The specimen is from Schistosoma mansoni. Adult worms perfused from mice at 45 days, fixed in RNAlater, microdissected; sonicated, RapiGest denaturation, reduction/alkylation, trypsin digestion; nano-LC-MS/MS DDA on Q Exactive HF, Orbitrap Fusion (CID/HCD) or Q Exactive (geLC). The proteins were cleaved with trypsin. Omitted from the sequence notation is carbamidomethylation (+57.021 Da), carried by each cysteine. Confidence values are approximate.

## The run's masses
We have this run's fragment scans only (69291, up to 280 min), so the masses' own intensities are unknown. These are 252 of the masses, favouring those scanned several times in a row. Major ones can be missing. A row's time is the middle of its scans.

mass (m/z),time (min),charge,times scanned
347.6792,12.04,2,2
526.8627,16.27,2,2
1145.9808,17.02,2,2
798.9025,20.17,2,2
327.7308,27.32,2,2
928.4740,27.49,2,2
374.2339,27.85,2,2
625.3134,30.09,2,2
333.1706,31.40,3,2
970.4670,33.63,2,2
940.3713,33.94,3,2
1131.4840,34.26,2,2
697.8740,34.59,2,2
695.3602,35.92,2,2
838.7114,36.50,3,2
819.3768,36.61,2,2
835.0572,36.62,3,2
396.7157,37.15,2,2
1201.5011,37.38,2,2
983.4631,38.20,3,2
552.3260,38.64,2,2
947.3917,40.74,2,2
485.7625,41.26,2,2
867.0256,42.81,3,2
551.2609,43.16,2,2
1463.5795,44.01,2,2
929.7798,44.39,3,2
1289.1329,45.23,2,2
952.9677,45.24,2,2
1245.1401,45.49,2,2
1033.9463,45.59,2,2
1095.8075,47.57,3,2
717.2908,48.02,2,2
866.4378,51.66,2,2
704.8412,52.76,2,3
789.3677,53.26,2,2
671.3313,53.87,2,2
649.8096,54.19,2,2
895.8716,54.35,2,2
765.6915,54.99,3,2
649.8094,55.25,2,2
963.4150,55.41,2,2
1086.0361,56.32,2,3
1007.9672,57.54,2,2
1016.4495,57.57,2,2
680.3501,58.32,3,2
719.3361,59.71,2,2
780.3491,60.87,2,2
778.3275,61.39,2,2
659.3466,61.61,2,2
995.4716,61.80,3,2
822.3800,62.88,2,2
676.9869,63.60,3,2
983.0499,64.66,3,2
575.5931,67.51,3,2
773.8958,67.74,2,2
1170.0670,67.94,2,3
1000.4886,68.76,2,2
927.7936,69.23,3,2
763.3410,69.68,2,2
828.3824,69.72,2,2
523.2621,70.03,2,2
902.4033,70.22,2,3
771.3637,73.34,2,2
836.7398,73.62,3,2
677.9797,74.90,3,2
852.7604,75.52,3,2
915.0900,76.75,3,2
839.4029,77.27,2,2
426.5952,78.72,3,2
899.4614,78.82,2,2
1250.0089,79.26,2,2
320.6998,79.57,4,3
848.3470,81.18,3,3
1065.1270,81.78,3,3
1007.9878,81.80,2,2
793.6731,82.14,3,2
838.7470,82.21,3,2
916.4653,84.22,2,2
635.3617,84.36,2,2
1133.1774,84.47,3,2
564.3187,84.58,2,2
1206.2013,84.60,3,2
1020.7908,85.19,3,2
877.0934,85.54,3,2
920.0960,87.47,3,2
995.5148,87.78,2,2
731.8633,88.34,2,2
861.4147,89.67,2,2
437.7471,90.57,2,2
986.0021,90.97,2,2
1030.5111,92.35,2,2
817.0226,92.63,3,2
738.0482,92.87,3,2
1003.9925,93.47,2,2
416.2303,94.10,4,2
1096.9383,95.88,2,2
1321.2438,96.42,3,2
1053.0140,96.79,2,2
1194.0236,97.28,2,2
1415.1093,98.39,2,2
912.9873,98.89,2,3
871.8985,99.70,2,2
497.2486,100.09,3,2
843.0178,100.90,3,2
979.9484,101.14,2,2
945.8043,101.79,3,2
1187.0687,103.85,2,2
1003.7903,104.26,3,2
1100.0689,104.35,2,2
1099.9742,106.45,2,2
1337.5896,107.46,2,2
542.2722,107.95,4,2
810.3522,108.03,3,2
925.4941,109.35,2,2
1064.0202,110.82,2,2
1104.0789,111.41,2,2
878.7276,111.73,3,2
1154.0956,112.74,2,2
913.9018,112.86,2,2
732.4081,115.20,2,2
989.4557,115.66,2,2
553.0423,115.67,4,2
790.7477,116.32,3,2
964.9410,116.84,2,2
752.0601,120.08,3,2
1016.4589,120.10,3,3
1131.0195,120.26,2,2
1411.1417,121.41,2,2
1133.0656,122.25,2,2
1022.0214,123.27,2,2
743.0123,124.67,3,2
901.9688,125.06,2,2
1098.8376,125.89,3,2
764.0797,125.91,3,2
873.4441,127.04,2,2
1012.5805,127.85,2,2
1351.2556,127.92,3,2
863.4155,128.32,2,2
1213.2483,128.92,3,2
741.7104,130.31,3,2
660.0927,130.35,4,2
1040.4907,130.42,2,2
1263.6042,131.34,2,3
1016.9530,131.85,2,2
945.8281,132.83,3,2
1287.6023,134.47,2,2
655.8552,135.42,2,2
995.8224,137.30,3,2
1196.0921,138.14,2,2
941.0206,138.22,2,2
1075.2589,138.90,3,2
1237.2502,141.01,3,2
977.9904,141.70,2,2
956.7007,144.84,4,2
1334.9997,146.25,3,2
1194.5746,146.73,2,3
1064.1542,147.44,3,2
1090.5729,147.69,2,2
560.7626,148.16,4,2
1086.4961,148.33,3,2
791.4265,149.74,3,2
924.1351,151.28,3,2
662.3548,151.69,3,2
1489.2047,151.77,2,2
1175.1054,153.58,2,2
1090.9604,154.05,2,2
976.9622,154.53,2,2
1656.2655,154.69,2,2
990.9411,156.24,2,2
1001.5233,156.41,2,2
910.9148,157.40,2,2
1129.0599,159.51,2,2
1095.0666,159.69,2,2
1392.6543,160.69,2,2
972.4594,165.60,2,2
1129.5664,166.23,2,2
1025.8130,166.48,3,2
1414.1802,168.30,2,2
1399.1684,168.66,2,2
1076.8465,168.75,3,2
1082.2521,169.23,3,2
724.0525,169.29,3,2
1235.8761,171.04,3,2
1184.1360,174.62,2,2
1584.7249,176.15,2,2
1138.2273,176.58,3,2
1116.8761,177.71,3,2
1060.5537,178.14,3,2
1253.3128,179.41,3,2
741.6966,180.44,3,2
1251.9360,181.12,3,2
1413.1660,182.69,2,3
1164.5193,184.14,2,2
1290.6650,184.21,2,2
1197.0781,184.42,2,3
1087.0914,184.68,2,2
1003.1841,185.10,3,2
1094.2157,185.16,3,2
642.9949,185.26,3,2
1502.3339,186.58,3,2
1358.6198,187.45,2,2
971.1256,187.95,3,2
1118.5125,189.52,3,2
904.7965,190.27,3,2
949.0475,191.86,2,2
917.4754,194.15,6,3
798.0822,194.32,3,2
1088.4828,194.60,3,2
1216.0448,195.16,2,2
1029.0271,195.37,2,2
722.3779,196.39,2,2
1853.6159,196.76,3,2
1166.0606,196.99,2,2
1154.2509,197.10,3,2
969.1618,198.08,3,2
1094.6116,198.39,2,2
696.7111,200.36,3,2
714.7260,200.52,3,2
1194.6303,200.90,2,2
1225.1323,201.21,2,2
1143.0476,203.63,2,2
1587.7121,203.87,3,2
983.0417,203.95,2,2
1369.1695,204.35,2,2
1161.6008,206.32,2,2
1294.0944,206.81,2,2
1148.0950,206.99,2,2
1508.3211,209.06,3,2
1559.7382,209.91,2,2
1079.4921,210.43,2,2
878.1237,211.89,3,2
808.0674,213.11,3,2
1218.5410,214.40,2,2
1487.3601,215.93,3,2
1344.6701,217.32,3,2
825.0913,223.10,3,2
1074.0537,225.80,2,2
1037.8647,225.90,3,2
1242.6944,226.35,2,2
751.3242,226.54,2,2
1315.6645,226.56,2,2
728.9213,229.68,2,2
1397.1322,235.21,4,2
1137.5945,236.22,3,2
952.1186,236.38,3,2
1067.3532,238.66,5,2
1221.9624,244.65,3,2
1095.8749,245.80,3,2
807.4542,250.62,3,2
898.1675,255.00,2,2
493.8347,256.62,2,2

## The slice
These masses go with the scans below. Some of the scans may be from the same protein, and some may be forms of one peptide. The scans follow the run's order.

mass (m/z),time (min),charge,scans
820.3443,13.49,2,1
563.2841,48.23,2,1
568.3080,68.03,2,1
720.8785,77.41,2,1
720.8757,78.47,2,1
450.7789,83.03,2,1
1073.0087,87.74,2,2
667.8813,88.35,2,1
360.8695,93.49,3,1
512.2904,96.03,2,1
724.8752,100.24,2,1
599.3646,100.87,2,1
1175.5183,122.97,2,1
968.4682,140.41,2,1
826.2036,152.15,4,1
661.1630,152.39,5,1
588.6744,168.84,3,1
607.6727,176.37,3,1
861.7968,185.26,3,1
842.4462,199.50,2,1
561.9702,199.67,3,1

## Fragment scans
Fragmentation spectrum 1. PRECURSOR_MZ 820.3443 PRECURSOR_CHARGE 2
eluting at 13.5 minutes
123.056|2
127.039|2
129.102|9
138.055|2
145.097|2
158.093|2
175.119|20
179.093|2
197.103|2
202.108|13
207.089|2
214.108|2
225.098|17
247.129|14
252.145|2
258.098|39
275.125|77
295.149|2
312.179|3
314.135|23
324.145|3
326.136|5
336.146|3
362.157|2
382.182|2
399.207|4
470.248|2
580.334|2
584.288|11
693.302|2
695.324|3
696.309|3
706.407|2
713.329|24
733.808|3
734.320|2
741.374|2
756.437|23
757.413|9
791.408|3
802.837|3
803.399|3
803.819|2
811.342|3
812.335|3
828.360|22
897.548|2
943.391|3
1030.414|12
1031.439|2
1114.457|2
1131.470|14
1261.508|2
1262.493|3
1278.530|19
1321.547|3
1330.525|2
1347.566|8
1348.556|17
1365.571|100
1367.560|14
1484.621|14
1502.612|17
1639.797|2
Annotation: 175.119 is y1 +R; 312.179 is y2 +H; 399.207 is y3 +S; 470.248 is y4 +A; 584.288 is y5 +N; 713.329 is y6 +E; 828.360 is y7 +D; 943.391 is y8 +D; 1030.414 is y9 +S; 1131.470 is y10 +T; 1278.530 is y11 +F; 1365.571 is y12 +S; 1502.612 is y13 +H; 275.125 is b2 +HH; 362.157 is b3 +S; 812.335 is b7; 158.093 is y1-NH3; 295.149 is y2-NH3; 382.182 is y3-NH3; 695.324 is y6-H2O; 696.309 is y6-NH3; 1114.457 is y10-NH3; 1261.508 is y11-NH3; 1347.566 is y12-H2O; 1348.556 is y12-NH3; 1484.621 is y13-H2O; 247.129 is a2; 811.342 is p-H2O²⁺; 197.103 is int(HS-CO); 207.089 is int(HS-H2O); 225.098 is int(HS)
Top hit: HHSFTSDDENASHR - near certain, 99%
Source protein: Putative progestin and adipoq receptor family member VI (G4VCE0)

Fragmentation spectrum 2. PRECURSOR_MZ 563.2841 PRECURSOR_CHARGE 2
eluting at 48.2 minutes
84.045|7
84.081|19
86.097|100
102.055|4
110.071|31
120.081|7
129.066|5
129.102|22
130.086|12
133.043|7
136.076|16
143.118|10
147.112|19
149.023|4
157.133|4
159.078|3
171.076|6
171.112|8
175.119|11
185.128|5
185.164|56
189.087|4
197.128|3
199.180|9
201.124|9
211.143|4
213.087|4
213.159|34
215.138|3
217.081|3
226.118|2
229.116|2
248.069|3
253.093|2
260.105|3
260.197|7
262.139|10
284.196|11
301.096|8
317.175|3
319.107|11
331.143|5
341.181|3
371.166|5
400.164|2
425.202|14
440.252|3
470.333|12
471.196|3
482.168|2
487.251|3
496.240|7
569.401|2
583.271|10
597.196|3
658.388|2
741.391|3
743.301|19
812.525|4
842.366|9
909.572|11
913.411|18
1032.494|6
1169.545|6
Annotation: 147.112 is y1 +K; 262.139 is y2 +D; 425.202 is y3 +Y; 496.240 is y4 +A; 583.271 is y5 +S; 743.301 is y6 +C; 842.366 is y7 +V; 913.411 is y8 +A; 213.159 is b2 +VL; 284.196 is b3 +A; 129.102 is y1-H2O; 130.086 is y1-NH3; 185.164 is a2; 143.118 is int(AV-CO); 157.133 is int(LA-CO); 159.078 is int(SA); 171.112 is int(AV); 185.128 is int(LA); 248.069 is int(CS); 260.105 is int(VC); 301.096 is int(CSA-H2O); 319.107 is int(CSA); 331.143 is int(AVC); 482.168 is int(CSAY); 84.081 is imm. K-NH3; 86.097 is imm. L/I; 133.043 is imm. C(cam); 136.076 is imm. Y
Top hit: VLAVCSAYDK - near certain, 99%
Source protein: Acyl carrier protein (G4VSN6)

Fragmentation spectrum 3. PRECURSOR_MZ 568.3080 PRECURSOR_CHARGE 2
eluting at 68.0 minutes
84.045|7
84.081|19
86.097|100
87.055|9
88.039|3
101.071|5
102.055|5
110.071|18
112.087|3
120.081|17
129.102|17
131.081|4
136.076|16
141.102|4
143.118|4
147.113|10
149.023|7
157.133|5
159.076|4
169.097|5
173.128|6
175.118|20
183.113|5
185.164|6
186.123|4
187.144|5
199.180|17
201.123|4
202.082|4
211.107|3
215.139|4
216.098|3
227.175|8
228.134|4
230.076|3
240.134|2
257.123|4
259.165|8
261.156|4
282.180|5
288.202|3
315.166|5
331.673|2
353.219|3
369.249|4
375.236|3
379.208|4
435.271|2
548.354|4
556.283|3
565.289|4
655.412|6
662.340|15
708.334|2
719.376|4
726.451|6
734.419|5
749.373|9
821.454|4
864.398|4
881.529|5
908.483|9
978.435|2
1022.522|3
Annotation: 175.118 is y1 +R; 288.202 is y2 +I; 435.271 is y3 +F; 548.354 is y4 +I; 734.419 is y6 +GE; 821.454 is y7 +S; 908.483 is y8 +S; 1022.522 is y9 +N; 228.134 is b2 +IN; 315.166 is b3 +S; 211.107 is b2-NH3; 84.045 is imm. E-H2O; 86.097 is imm. L/I; 87.055 is imm. N; 102.055 is imm. E; 112.087 is imm. R-NH3; 120.081 is imm. F
Top hit: INSSGEIFIR - near certain, 99%
Source protein: Putative bcl2-associated athanogene (A0A3Q0KBW1)
Looks chimeric with: ASNDSPWGFR, 2+, precursor 568.76. Ions: 159.076 is b2; 379.208 is y3; 565.289 is y4; 662.340 is y5; 749.373 is y6; 864.398 is y7; 978.435 is y8

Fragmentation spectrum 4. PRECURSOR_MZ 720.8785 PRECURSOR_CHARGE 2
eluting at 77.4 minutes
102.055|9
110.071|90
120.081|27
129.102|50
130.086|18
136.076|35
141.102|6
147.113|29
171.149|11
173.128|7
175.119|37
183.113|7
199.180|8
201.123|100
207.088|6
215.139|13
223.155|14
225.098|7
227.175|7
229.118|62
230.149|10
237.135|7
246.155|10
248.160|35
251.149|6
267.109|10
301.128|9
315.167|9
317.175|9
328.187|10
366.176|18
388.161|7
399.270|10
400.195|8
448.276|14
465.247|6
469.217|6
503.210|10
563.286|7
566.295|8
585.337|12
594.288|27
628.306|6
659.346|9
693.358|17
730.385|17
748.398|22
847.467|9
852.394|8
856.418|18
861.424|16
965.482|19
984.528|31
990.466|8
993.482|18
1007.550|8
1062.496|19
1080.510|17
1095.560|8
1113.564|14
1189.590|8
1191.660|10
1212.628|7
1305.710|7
Annotation: 147.113 is y1 +K; 248.160 is y2 +T; 448.276 is y4 +SI; 585.337 is y5 +H; 748.398 is y6 +Y; 847.467 is y7 +V; 984.528 is y8 +H; 1113.564 is y9 +E; 1212.628 is y10 +V; 229.118 is b2 +DI; 328.187 is b3 +V; 594.288 is b5 +EH; 693.358 is b6 +V; 856.418 is b7 +Y; 993.482 is b8 +H; 1080.510 is b9 +S; 129.102 is y1-H2O; 130.086 is y1-NH3; 230.149 is y2-H2O; 730.385 is y6-H2O; 1095.560 is y9-H2O; 1062.496 is b9-H2O; 201.123 is a2; 566.295 is a5; 965.482 is a8; 207.088 is int(HS-H2O); 215.139 is int(IT); 225.098 is int(HS); 237.135 is int(HV); 267.109 is int(EH); 301.128 is int(YH); 366.176 is int(VEH); 388.161 is int(YHS); 400.195 is int(HVY); 465.247 is int(VEHV); 102.055 is imm. E; 110.071 is imm. H; 136.076 is imm. Y
Top hit: DIVEHVYHSITK - near certain, 99%
Source protein: Acyl carrier protein (G4VSN6)

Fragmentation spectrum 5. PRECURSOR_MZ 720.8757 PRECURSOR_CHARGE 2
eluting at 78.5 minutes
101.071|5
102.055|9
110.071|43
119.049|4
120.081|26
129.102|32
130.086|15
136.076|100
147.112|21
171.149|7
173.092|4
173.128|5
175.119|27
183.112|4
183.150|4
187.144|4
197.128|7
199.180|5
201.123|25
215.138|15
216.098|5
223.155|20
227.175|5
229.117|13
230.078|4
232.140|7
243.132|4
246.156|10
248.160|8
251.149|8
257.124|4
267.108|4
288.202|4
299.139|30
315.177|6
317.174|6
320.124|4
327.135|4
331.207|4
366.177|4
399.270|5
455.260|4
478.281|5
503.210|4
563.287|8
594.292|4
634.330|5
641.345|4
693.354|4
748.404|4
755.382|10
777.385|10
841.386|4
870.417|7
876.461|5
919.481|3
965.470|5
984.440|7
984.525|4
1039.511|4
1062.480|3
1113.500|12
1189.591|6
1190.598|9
Same precursor as scan 4. Recurring here: scan 4's b2, b5, b6, y1, y2, y6 and y8.
Annotation: 147.112 is y1 +K; 248.160 is y2 +T; 748.404 is y6; 984.525 is y8 +HV; 229.117 is b2 +DI; 594.292 is b5 +VEH; 693.354 is b6 +V; 129.102 is y1-H2O; 130.086 is y1-NH3; 1062.480 is b9-H2O; 201.123 is a2; 366.177 is int(VEH); 102.055 is imm. E; 110.071 is imm. H; 136.076 is imm. Y
Top hit: DIVEHVYHSITK - near certain, 99%
Source protein: Acyl carrier protein (G4VSN6)

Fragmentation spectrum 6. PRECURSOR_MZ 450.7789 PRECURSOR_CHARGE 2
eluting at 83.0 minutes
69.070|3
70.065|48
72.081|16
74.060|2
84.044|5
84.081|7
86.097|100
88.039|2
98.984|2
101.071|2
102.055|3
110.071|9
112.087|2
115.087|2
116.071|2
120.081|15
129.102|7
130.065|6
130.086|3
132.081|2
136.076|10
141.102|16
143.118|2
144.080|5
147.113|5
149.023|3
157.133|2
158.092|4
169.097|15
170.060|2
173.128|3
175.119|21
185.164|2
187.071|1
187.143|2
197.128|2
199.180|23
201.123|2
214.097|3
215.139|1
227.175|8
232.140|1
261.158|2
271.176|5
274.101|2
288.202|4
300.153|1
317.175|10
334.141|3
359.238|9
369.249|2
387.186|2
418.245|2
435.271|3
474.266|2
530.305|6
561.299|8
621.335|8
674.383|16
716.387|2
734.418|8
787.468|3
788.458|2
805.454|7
Annotation: 175.119 is y1 +R; 288.202 is y2 +L; 359.238 is y3 +A; 474.266 is y4 +D; 561.299 is y5 +S; 674.383 is y6 +L; 787.468 is y7 +L; 227.175 is b2 +IL; 158.092 is y1-NH3; 271.176 is y2-NH3; 199.180 is a2; 173.128 is int(LS-CO); 187.071 is int(DA); 201.123 is int(LS); 274.101 is int(SDA); 300.153 is int(DAL); 387.186 is int(LSDA); 86.097 is imm. L/I; 88.039 is imm. D; 112.087 is imm. R-NH3
Top hit: ILLSDALR - near certain, 99%
Source protein: Vacuolar protein sorting-associated, putative (C4QPU2)

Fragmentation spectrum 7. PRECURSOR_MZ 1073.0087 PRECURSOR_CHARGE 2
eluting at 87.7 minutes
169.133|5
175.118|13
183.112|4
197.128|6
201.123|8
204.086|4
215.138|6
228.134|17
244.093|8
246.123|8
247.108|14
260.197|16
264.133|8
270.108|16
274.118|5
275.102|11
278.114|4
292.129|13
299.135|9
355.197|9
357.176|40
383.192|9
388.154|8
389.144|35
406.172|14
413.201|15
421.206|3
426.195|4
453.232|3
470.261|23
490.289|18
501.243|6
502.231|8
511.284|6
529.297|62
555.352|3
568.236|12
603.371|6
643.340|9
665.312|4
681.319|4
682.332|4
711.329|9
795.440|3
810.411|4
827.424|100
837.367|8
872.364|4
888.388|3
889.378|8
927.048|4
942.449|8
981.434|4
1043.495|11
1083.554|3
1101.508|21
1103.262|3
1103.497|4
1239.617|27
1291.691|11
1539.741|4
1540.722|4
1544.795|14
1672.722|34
Annotation: 260.197 is y2 +IK; 529.297 is y5 +PGD; 643.340 is y6 +N; 827.424 is y8 +PS; 942.449 is y9 +D; 1043.495 is y10 +T; 1239.617 is y12 +PV; 292.129 is b2 +QY; 406.172 is b3 +N; 511.284 is y5-H2O; 274.118 is b2-H2O; 275.102 is b2-NH3; 389.144 is b3-NH3; 501.243 is b4-H2O; 502.231 is b4-NH3; 888.388 is b8-H2O; 264.133 is a2; 169.133 is int(PV-CO); 183.112 is int(LS-H2O); 197.128 is int(PV); 201.123 is int(LS); 228.134 is int(NL); 244.093 is int(NE); 270.108 is int(PGD); 278.114 is int(YN); 299.135 is int(PSN); 383.192 is int(PGDI); 413.201 is int(PVTD); 568.236 is int(PSNPGD)
Top hit: QYNLSGNEPVTDPSNPGDIK - near certain, 99%
Source protein: Putative bcl2-associated athanogene (A0A3Q0KBW1)

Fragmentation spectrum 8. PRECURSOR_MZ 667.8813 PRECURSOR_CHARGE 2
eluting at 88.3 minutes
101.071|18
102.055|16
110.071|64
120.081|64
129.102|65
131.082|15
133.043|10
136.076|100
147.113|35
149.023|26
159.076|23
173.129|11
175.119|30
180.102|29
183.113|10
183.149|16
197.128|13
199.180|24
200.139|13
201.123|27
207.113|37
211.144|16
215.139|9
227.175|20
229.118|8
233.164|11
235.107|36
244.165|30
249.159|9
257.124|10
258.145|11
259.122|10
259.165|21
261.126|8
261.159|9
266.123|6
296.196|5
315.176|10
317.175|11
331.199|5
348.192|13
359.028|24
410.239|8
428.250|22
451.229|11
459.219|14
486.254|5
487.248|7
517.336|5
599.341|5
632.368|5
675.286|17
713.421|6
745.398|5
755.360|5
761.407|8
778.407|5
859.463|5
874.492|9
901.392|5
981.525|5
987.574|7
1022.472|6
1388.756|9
Annotation: 147.113 is y1 +K; 517.336 is y4 +KLE; 632.368 is y5 +D; 761.407 is y6 +E; 874.492 is y7 +L; 987.574 is y8 +L; 235.107 is b2 +AY; 348.192 is b3 +L; 129.102 is y1-H2O; 258.145 is y2-H2O; 207.113 is a2; 486.254 is int(LEDK); 102.055 is imm. E; 136.076 is imm. Y
Top hit: AYLLLEDKLEK - near certain, 99%
Source protein: Putative bcl2-associated athanogene (A0A3Q0KBW1)

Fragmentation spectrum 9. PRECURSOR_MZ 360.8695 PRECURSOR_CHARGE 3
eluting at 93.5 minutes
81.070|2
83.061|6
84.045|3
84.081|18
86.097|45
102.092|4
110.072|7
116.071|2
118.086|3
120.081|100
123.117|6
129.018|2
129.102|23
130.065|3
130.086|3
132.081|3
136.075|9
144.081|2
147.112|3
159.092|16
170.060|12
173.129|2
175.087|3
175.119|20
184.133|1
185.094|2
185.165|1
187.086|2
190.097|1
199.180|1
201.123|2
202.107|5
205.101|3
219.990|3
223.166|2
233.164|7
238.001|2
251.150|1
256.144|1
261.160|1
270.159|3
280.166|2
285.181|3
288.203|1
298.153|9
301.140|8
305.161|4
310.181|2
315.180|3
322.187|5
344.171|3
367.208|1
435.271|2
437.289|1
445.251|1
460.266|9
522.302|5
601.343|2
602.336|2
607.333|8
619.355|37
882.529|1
Annotation: 175.119 is y1 +R; 322.187 is y2 +F; 435.271 is y3 +I; 522.302 is y4 +S; 619.355 is y5 +P; 310.181 is y5²⁺; 305.161 is y2-NH3; 601.343 is y5-H2O; 173.129 is int(SI-CO); 201.123 is int(SI); 233.164 is int(IF-CO); 261.160 is int(IF); 315.180 is int(WK); 84.081 is imm. K-NH3; 86.097 is imm. L/I; 120.081 is imm. F; 159.092 is imm. W
Top hit: FWKPSIFR - near certain, 99%
Source protein: Putative progestin and adipoq receptor family member VI (G4VCE0)

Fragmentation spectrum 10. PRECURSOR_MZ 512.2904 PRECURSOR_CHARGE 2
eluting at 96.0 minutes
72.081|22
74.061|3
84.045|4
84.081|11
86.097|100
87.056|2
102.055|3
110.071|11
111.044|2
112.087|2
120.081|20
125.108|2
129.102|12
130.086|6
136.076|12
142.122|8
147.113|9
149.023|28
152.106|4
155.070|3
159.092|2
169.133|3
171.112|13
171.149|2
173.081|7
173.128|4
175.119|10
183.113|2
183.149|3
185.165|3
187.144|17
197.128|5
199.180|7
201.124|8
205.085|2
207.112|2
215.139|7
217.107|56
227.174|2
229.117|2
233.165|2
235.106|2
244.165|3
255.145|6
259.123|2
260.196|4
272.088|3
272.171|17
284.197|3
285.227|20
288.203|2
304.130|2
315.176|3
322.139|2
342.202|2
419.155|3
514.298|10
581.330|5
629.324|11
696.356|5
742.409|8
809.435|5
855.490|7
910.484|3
Annotation: 147.113 is y1 +K; 260.196 is y2 +I; 581.330 is y5 +SSF; 696.356 is y6 +D; 809.435 is y7 +L; 910.484 is y8 +T; 215.139 is b2 +LT; 129.102 is y1-H2O; 130.086 is y1-NH3; 197.128 is b2-H2O; 187.144 is a2; 304.130 is int(SSF-H2O); 322.139 is int(SSF); 74.061 is imm. T; 84.081 is imm. K-NH3; 86.097 is imm. L/I; 120.081 is imm. F
Top hit: LTLDSSFIK - near certain, 99%
Source protein: Acyl carrier protein (G4VSN6)

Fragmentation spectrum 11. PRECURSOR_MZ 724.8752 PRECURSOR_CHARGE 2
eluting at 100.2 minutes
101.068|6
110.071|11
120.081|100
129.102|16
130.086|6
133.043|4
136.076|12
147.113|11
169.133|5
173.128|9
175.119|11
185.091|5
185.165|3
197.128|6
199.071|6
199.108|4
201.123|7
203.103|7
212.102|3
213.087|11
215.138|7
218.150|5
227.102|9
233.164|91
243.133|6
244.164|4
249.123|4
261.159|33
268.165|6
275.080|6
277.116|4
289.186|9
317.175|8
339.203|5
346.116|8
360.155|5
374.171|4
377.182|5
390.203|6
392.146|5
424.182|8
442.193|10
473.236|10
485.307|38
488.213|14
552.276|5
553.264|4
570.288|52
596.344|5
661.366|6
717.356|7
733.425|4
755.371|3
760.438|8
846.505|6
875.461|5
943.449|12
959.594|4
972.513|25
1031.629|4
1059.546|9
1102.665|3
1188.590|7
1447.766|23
Annotation: 147.113 is y1 +K; 218.150 is y2 +A; 289.186 is y3 +A; 485.307 is y5 +PV; 760.438 is y7 +FQ; 875.461 is y8 +D; 972.513 is y9 +P; 1059.546 is y10 +S; 1188.590 is y11 +E; 261.159 is b2 +FL; 390.203 is b3 +E; 129.102 is y1-H2O; 130.086 is y1-NH3; 201.123 is y2-NH3; 596.344 is y6-NH3; 233.164 is a2; 169.133 is int(PV-CO); 185.091 is int(SP); 197.128 is int(PV); 213.087 is int(PD); 215.138 is int(LE-CO); 243.133 is int(LE); 268.165 is int(PVA); 339.203 is int(PVAA); 360.155 is int(PDF); 488.213 is int(PDFQ); 120.081 is imm. F
Top hit: FLESPDFQPVAAK - near certain, 99%
Source protein: Serine/threonine protein phosphatase 2A regulatory subunit (G4V7Y4)
Looks chimeric with: LFEDPEFPPNDK, 2+, precursor 724.34. Ions: 473.236 is y4; 570.288 is y5; 717.356 is y6; 943.449 is y8

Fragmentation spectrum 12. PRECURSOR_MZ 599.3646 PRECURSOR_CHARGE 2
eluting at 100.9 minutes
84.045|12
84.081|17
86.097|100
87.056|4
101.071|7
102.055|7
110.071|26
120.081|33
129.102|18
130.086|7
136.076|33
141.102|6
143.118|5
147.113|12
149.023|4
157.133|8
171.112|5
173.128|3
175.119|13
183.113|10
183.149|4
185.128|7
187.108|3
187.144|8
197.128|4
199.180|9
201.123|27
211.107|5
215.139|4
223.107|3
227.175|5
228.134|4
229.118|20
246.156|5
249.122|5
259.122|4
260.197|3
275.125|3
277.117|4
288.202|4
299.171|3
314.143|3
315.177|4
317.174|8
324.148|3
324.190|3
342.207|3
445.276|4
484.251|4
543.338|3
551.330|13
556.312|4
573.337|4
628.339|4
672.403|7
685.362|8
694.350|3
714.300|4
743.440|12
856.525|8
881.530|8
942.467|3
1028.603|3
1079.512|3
Annotation: 147.113 is y1 +K; 260.197 is y2 +L; 445.276 is y4 +NA; 573.337 is y5 +Q; 672.403 is y6 +V; 743.440 is y7 +A; 856.525 is y8 +L; 229.118 is b2 +EV; 129.102 is y1-H2O; 130.086 is y1-NH3; 556.312 is y5-NH3; 211.107 is b2-H2O; 324.190 is b3-H2O; 102.055 is a1; 201.123 is a2; 299.171 is int(AVQ); 314.143 is int(QNA); 84.045 is imm. E-H2O; 84.081 is imm. K-NH3; 86.097 is imm. L/I; 87.056 is imm. N; 101.071 is imm. Q
Top hit: EVILAVQNALK - near certain, 99%
Source protein: Putative bcl2-associated athanogene (A0A3Q0KBW1)

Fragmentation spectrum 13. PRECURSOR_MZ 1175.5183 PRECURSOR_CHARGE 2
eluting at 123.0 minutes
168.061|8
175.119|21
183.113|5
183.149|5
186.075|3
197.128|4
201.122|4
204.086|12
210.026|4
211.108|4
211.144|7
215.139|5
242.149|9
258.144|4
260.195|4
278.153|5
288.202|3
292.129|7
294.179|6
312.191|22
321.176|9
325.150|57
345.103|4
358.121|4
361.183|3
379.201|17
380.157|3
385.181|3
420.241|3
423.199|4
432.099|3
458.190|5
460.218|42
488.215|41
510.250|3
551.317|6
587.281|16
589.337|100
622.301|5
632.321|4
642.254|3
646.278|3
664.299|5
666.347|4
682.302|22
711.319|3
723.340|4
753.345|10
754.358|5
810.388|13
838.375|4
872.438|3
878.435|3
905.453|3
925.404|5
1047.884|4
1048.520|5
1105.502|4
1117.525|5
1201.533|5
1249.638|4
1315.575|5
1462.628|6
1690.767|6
Annotation: 321.176 is y3 +SSK; 420.241 is y4 +V; 622.301 is y6 +SD; 723.340 is y7 +T; 810.388 is y8 +S; 925.404 is y9 +D; 1201.533 is y11 +FE; 1315.575 is y12 +N; 1462.628 is y13 +F; 242.149 is b2 +LQ
Top hit: LQQCCVVFNFEDSTSDVSSK - very likely, 90%
Source protein: Serine/threonine protein phosphatase 2A regulatory subunit (G4V7Y4)

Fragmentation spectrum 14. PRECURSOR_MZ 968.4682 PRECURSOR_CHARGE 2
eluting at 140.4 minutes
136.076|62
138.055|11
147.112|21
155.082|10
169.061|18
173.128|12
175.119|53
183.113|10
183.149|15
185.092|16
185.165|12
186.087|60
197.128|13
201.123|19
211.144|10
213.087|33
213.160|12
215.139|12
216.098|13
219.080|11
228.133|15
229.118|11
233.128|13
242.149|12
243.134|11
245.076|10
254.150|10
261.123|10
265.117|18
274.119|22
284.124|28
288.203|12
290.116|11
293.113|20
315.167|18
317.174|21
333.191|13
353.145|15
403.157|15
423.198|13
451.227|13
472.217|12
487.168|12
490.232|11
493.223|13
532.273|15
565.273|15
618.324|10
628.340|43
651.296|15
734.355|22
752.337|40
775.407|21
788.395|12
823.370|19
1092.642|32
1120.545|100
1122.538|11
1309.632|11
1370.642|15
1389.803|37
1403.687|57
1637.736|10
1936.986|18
Annotation: 147.112 is y1 +K; 333.191 is y2 +W; 493.223 is y3 +C; 651.296 is y5 +GT; 752.337 is y6 +T; 823.370 is y7 +A; 1120.545 is y10 +PSL; 186.087 is b2 +GQ; 169.061 is b2-NH3; 284.124 is int(PDA)
Top hit: GQLPDASFPSLATGTCWK - near certain, 99%
Source protein: Vacuolar protein sorting-associated, putative (C4QPU2)

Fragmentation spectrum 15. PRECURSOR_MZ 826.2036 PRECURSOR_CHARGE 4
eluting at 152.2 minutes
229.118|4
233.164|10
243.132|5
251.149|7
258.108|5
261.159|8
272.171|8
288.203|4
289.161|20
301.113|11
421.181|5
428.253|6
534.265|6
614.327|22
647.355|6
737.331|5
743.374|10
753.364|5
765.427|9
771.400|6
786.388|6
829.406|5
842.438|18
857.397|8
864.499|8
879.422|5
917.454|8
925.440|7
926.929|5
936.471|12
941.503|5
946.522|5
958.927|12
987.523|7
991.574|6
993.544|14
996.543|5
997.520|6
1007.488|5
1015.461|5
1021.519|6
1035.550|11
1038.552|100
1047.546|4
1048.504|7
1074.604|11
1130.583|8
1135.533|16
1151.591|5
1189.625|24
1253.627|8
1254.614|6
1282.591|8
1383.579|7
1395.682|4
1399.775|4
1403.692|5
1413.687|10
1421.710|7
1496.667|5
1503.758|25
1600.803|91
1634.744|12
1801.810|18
Annotation: 765.427 is y7; 864.499 is y8 +V; 993.544 is y9 +E; 1130.583 is y10 +H; 1503.758 is y13 +PEF; 1600.803 is y14 +P; 534.265 is y14³⁺; 289.161 is y5-H2O²⁺; 743.374 is y13-H2O²⁺; 428.253 is int(LSQV)
Top hit: KPIHDKLEILSLSQVPPEFHEVGILSGYR - toss-up, 60%
Source protein: Putative progestin and adipoq receptor family member VI (G4VCE0), if the peptide is right

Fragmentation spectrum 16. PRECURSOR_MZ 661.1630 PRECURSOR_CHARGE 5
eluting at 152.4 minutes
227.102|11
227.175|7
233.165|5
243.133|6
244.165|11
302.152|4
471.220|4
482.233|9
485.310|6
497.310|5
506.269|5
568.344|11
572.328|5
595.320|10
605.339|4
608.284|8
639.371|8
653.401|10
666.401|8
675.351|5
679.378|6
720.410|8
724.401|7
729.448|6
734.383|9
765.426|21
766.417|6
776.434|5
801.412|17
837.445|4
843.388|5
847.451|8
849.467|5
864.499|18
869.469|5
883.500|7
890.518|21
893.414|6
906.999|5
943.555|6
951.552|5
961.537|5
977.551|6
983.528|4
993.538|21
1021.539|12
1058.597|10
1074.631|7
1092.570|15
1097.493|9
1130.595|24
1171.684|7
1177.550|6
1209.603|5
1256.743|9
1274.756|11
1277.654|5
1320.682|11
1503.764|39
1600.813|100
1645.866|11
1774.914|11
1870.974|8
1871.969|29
Annotation: 482.233 is y4; 595.320 is y5 +L; 765.426 is y7 +GI; 864.499 is y8 +V; 993.538 is y9 +E; 1130.595 is y10 +H; 1277.654 is y11 +F; 1503.764 is y13 +PE; 1600.813 is y14 +P; 961.537 is b8; 1074.631 is b9 +I; 1274.756 is b11 +LS; 1256.743 is b11-H2O; 227.102 is int(PE); 227.175 is int(IL); 243.133 is int(LE); 608.284 is int(PPEFH)
Top hit: KPIHDKLEILSLSQVPPEFHEVGILSGYR - very likely, 90%
Source protein: Putative progestin and adipoq receptor family member VI (G4VCE0)

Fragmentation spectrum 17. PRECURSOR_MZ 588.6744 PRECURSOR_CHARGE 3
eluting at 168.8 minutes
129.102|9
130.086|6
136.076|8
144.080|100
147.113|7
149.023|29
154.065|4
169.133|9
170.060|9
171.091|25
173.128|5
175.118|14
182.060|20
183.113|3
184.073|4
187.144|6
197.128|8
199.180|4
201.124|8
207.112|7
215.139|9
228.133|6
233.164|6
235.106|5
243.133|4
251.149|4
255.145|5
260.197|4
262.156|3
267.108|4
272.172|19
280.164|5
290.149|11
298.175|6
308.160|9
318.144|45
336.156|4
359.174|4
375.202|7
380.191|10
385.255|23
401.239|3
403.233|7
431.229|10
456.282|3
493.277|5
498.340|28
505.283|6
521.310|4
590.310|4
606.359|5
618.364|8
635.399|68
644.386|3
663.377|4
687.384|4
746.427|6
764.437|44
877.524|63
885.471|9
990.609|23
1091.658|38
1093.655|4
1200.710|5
Annotation: no assignments
Top hit: none found

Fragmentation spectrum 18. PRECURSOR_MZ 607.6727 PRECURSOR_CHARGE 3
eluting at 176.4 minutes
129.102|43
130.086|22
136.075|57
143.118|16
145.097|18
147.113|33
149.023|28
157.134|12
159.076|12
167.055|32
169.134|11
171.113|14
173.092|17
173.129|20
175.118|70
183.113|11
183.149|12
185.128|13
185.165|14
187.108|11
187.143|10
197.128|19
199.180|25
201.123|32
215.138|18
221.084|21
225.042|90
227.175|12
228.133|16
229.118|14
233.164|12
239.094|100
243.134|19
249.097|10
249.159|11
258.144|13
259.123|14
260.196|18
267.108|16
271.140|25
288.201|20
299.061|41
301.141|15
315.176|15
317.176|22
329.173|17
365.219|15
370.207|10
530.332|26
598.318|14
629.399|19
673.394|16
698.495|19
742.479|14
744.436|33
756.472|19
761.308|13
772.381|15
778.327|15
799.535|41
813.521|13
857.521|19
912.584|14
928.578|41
Annotation: 147.113 is y1 +K; 260.196 is y2 +L; 530.332 is y5 +GNV; 629.399 is y6 +V; 742.479 is y7 +L; 813.521 is y8 +A; 912.584 is y9 +V; 267.108 is b2 +EH; 129.102 is y1-H2O; 130.086 is y1-NH3; 249.097 is b2-H2O; 778.327 is b6-H2O
Top hit: EHWNQTIVALVGNVLK - very likely, 90%
Source protein: Serine/threonine protein phosphatase 2A regulatory subunit (G4V7Y4)

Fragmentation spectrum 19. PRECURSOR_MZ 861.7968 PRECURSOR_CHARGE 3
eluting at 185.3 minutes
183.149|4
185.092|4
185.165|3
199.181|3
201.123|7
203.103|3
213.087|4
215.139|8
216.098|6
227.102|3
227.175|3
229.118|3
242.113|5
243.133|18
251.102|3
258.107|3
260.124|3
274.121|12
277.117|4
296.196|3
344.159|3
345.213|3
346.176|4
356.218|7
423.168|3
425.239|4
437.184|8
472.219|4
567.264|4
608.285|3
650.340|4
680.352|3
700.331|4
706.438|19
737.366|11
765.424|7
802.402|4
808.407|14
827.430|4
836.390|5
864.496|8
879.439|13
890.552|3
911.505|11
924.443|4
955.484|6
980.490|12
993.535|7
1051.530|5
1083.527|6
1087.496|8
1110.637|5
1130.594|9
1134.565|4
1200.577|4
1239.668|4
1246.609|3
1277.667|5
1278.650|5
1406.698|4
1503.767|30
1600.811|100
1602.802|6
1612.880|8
Relative to scan 16, the neutral mass is about 718.41 Da lighter. Shared peaks include scan 16's y7, y8, y9, y10, y11, y13 and y14. Shifted by that mass: scan 16's b8 to 243.133 (b2 here), b9 to 356.218 (b3 here).
Annotation: 765.424 is y7; 864.496 is y8 +V; 993.535 is y9 +E; 1130.594 is y10 +H; 1277.667 is y11 +F; 1406.698 is y12 +E; 1503.767 is y13 +P; 1600.811 is y14 +P; 243.133 is b2 +LE; 356.218 is b3 +I; 215.139 is a2; 199.181 is int(IL-CO); 201.123 is int(LS); 216.098 is int(SQ); 227.102 is int(PE); 227.175 is int(IL); 229.118 is int(EV); 277.117 is int(EF); 608.285 is int(PPEFH)
Top hit: LEILSLSQVPPEFHEVGILSGYR - very likely, 90%
Source protein: Putative progestin and adipoq receptor family member VI (G4VCE0)

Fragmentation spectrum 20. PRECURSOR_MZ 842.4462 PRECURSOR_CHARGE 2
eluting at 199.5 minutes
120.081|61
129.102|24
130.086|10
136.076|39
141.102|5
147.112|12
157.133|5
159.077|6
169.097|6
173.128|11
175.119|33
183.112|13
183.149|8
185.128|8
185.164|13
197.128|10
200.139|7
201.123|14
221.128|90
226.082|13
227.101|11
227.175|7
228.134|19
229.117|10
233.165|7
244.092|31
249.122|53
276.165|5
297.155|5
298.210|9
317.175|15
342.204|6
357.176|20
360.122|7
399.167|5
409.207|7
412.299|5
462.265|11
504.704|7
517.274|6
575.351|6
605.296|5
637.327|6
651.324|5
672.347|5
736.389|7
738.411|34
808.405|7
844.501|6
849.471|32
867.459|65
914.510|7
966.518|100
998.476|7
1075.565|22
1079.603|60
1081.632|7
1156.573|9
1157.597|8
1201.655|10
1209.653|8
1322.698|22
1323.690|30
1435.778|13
Annotation: 175.119 is y1 +R; 276.165 is y2 +T; 462.265 is y4 +SV; 575.351 is y5 +I; 738.411 is y6 +Y; 867.459 is y7 +E; 966.518 is y8 +V; 1079.603 is y9 +L; 1322.698 is y11 +NE; 1435.778 is y12 +L; 249.122 is b2 +TF; 605.296 is b5 +LNE; 221.128 is a2; 173.128 is int(IS-CO); 183.112 is int(IS-H2O); 200.139 is int(LN-CO); 201.123 is int(IS); 226.082 is int(NE-H2O); 228.134 is int(LN); 229.117 is int(VE); 244.092 is int(NE); 342.204 is int(ELV); 357.176 is int(LNE); 120.081 is imm. F; 136.076 is imm. Y
Top hit: TFLNELVEYISVTR - very likely, 90%
Source protein: Serine/threonine protein phosphatase 2A regulatory subunit (G4V7Y4)

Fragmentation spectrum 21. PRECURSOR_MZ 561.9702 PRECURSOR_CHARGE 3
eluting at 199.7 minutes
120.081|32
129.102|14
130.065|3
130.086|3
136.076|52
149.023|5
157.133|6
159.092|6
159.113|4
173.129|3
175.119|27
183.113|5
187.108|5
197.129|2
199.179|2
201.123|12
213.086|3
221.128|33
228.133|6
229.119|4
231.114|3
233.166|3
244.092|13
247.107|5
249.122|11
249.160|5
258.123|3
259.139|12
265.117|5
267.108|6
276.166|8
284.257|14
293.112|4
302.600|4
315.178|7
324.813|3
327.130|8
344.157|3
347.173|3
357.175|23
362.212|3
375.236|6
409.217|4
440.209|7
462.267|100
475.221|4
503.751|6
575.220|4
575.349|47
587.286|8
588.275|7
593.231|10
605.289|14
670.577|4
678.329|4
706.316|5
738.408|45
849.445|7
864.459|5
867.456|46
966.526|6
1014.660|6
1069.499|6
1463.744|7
Same neutral mass as scan 20, in a different charge state and at about the same time. The peaks in common include scan 20's b5, y1, y2, y4, y5, y6, y7 and y8.
Annotation: 175.119 is y1 +R; 276.166 is y2 +T; 375.236 is y3 +V; 462.267 is y4 +S; 575.349 is y5 +I; 738.408 is y6 +Y; 867.456 is y7 +E; 966.526 is y8 +V; 249.122 is b2 +TF; 362.212 is b3 +L; 605.289 is b5 +NE; 259.139 is y2-NH3; 849.445 is y7-H2O; 231.114 is b2-H2O; 587.286 is b5-H2O; 221.128 is a2; 159.113 is int(SV-CO); 173.129 is int(IS-CO); 183.113 is int(IS-H2O); 187.108 is int(SV); 201.123 is int(IS); 228.133 is int(LN); 229.119 is int(VE); 244.092 is int(NE); 265.117 is int(EY-CO); 293.112 is int(EY); 357.175 is int(LNE); 120.081 is imm. F; 136.076 is imm. Y
Top hit: TFLNELVEYISVTR - near certain, 99%
Source protein: Serine/threonine protein phosphatase 2A regulatory subunit (G4V7Y4)

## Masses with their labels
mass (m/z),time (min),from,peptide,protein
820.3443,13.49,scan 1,HHSFTSDDENASHR,Putative progestin and adipoq receptor family member VI (G4VCE0)
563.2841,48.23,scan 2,VLAVCSAYDK,Acyl carrier protein (G4VSN6)
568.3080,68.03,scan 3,INSSGEIFIR,Putative bcl2-associated athanogene (A0A3Q0KBW1)
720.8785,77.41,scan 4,DIVEHVYHSITK,Acyl carrier protein (G4VSN6)
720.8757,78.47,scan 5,DIVEHVYHSITK,Acyl carrier protein (G4VSN6)
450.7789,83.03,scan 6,ILLSDALR,"Vacuolar protein sorting-associated, putative (C4QPU2)"
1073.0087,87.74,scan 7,QYNLSGNEPVTDPSNPGDIK,Putative bcl2-associated athanogene (A0A3Q0KBW1)
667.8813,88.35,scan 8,AYLLLEDKLEK,Putative bcl2-associated athanogene (A0A3Q0KBW1)
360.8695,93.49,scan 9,FWKPSIFR,Putative progestin and adipoq receptor family member VI (G4VCE0)
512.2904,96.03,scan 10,LTLDSSFIK,Acyl carrier protein (G4VSN6)
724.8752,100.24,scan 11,FLESPDFQPVAAK,Serine/threonine protein phosphatase 2A regulatory subunit (G4V7Y4)
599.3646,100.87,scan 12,EVILAVQNALK,Putative bcl2-associated athanogene (A0A3Q0KBW1)
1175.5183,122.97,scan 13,LQQCCVVFNFEDSTSDVSSK,Serine/threonine protein phosphatase 2A regulatory subunit (G4V7Y4)
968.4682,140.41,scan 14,GQLPDASFPSLATGTCWK,"Vacuolar protein sorting-associated, putative (C4QPU2)"
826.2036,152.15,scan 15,KPIHDKLEILSLSQVPPEFHEVGILSGYR (uncertain),"Putative progestin and adipoq receptor family member VI (G4VCE0), if the peptide is right"
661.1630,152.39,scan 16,KPIHDKLEILSLSQVPPEFHEVGILSGYR,Putative progestin and adipoq receptor family member VI (G4VCE0)
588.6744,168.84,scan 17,unknown,-
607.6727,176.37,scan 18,EHWNQTIVALVGNVLK,Serine/threonine protein phosphatase 2A regulatory subunit (G4V7Y4)
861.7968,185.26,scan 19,LEILSLSQVPPEFHEVGILSGYR,Putative progestin and adipoq receptor family member VI (G4VCE0)
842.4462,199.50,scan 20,TFLNELVEYISVTR,Serine/threonine protein phosphatase 2A regulatory subunit (G4V7Y4)
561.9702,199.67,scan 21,TFLNELVEYISVTR,Serine/threonine protein phosphatase 2A regulatory subunit (G4V7Y4)

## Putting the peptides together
- Scans 1, 9, 16 and 19: 4 peptides of Putative progestin and adipoq receptor family member VI (G4VCE0). These scans cover residues 3-16, 26-54 and 197-204 of its 354 residues. Scan 15 may belong here too.
- Scans 2, 4, 5 and 10: 3 peptides of Acyl carrier protein (G4VSN6). These scans cover residues 64-73, 79-87 and 124-135 of its 140 residues.
- Scans 3, 7, 8 and 12: 4 peptides of Putative bcl2-associated athanogene (A0A3Q0KBW1). These scans cover residues 65-84, 218-228, 236-245 and 250-260 of its 308 residues.
- Scans 6 and 14: 2 peptides of Vacuolar protein sorting-associated, putative (C4QPU2). These scans cover residues 380-387 and 502-519 of its 611 residues.
- Scans 11, 13, 18, 20 and 21: 4 peptides of Serine/threonine protein phosphatase 2A regulatory subunit (G4V7Y4). These scans cover residues 61-80, 85-98, 155-167 and 391-406 of its 487 residues.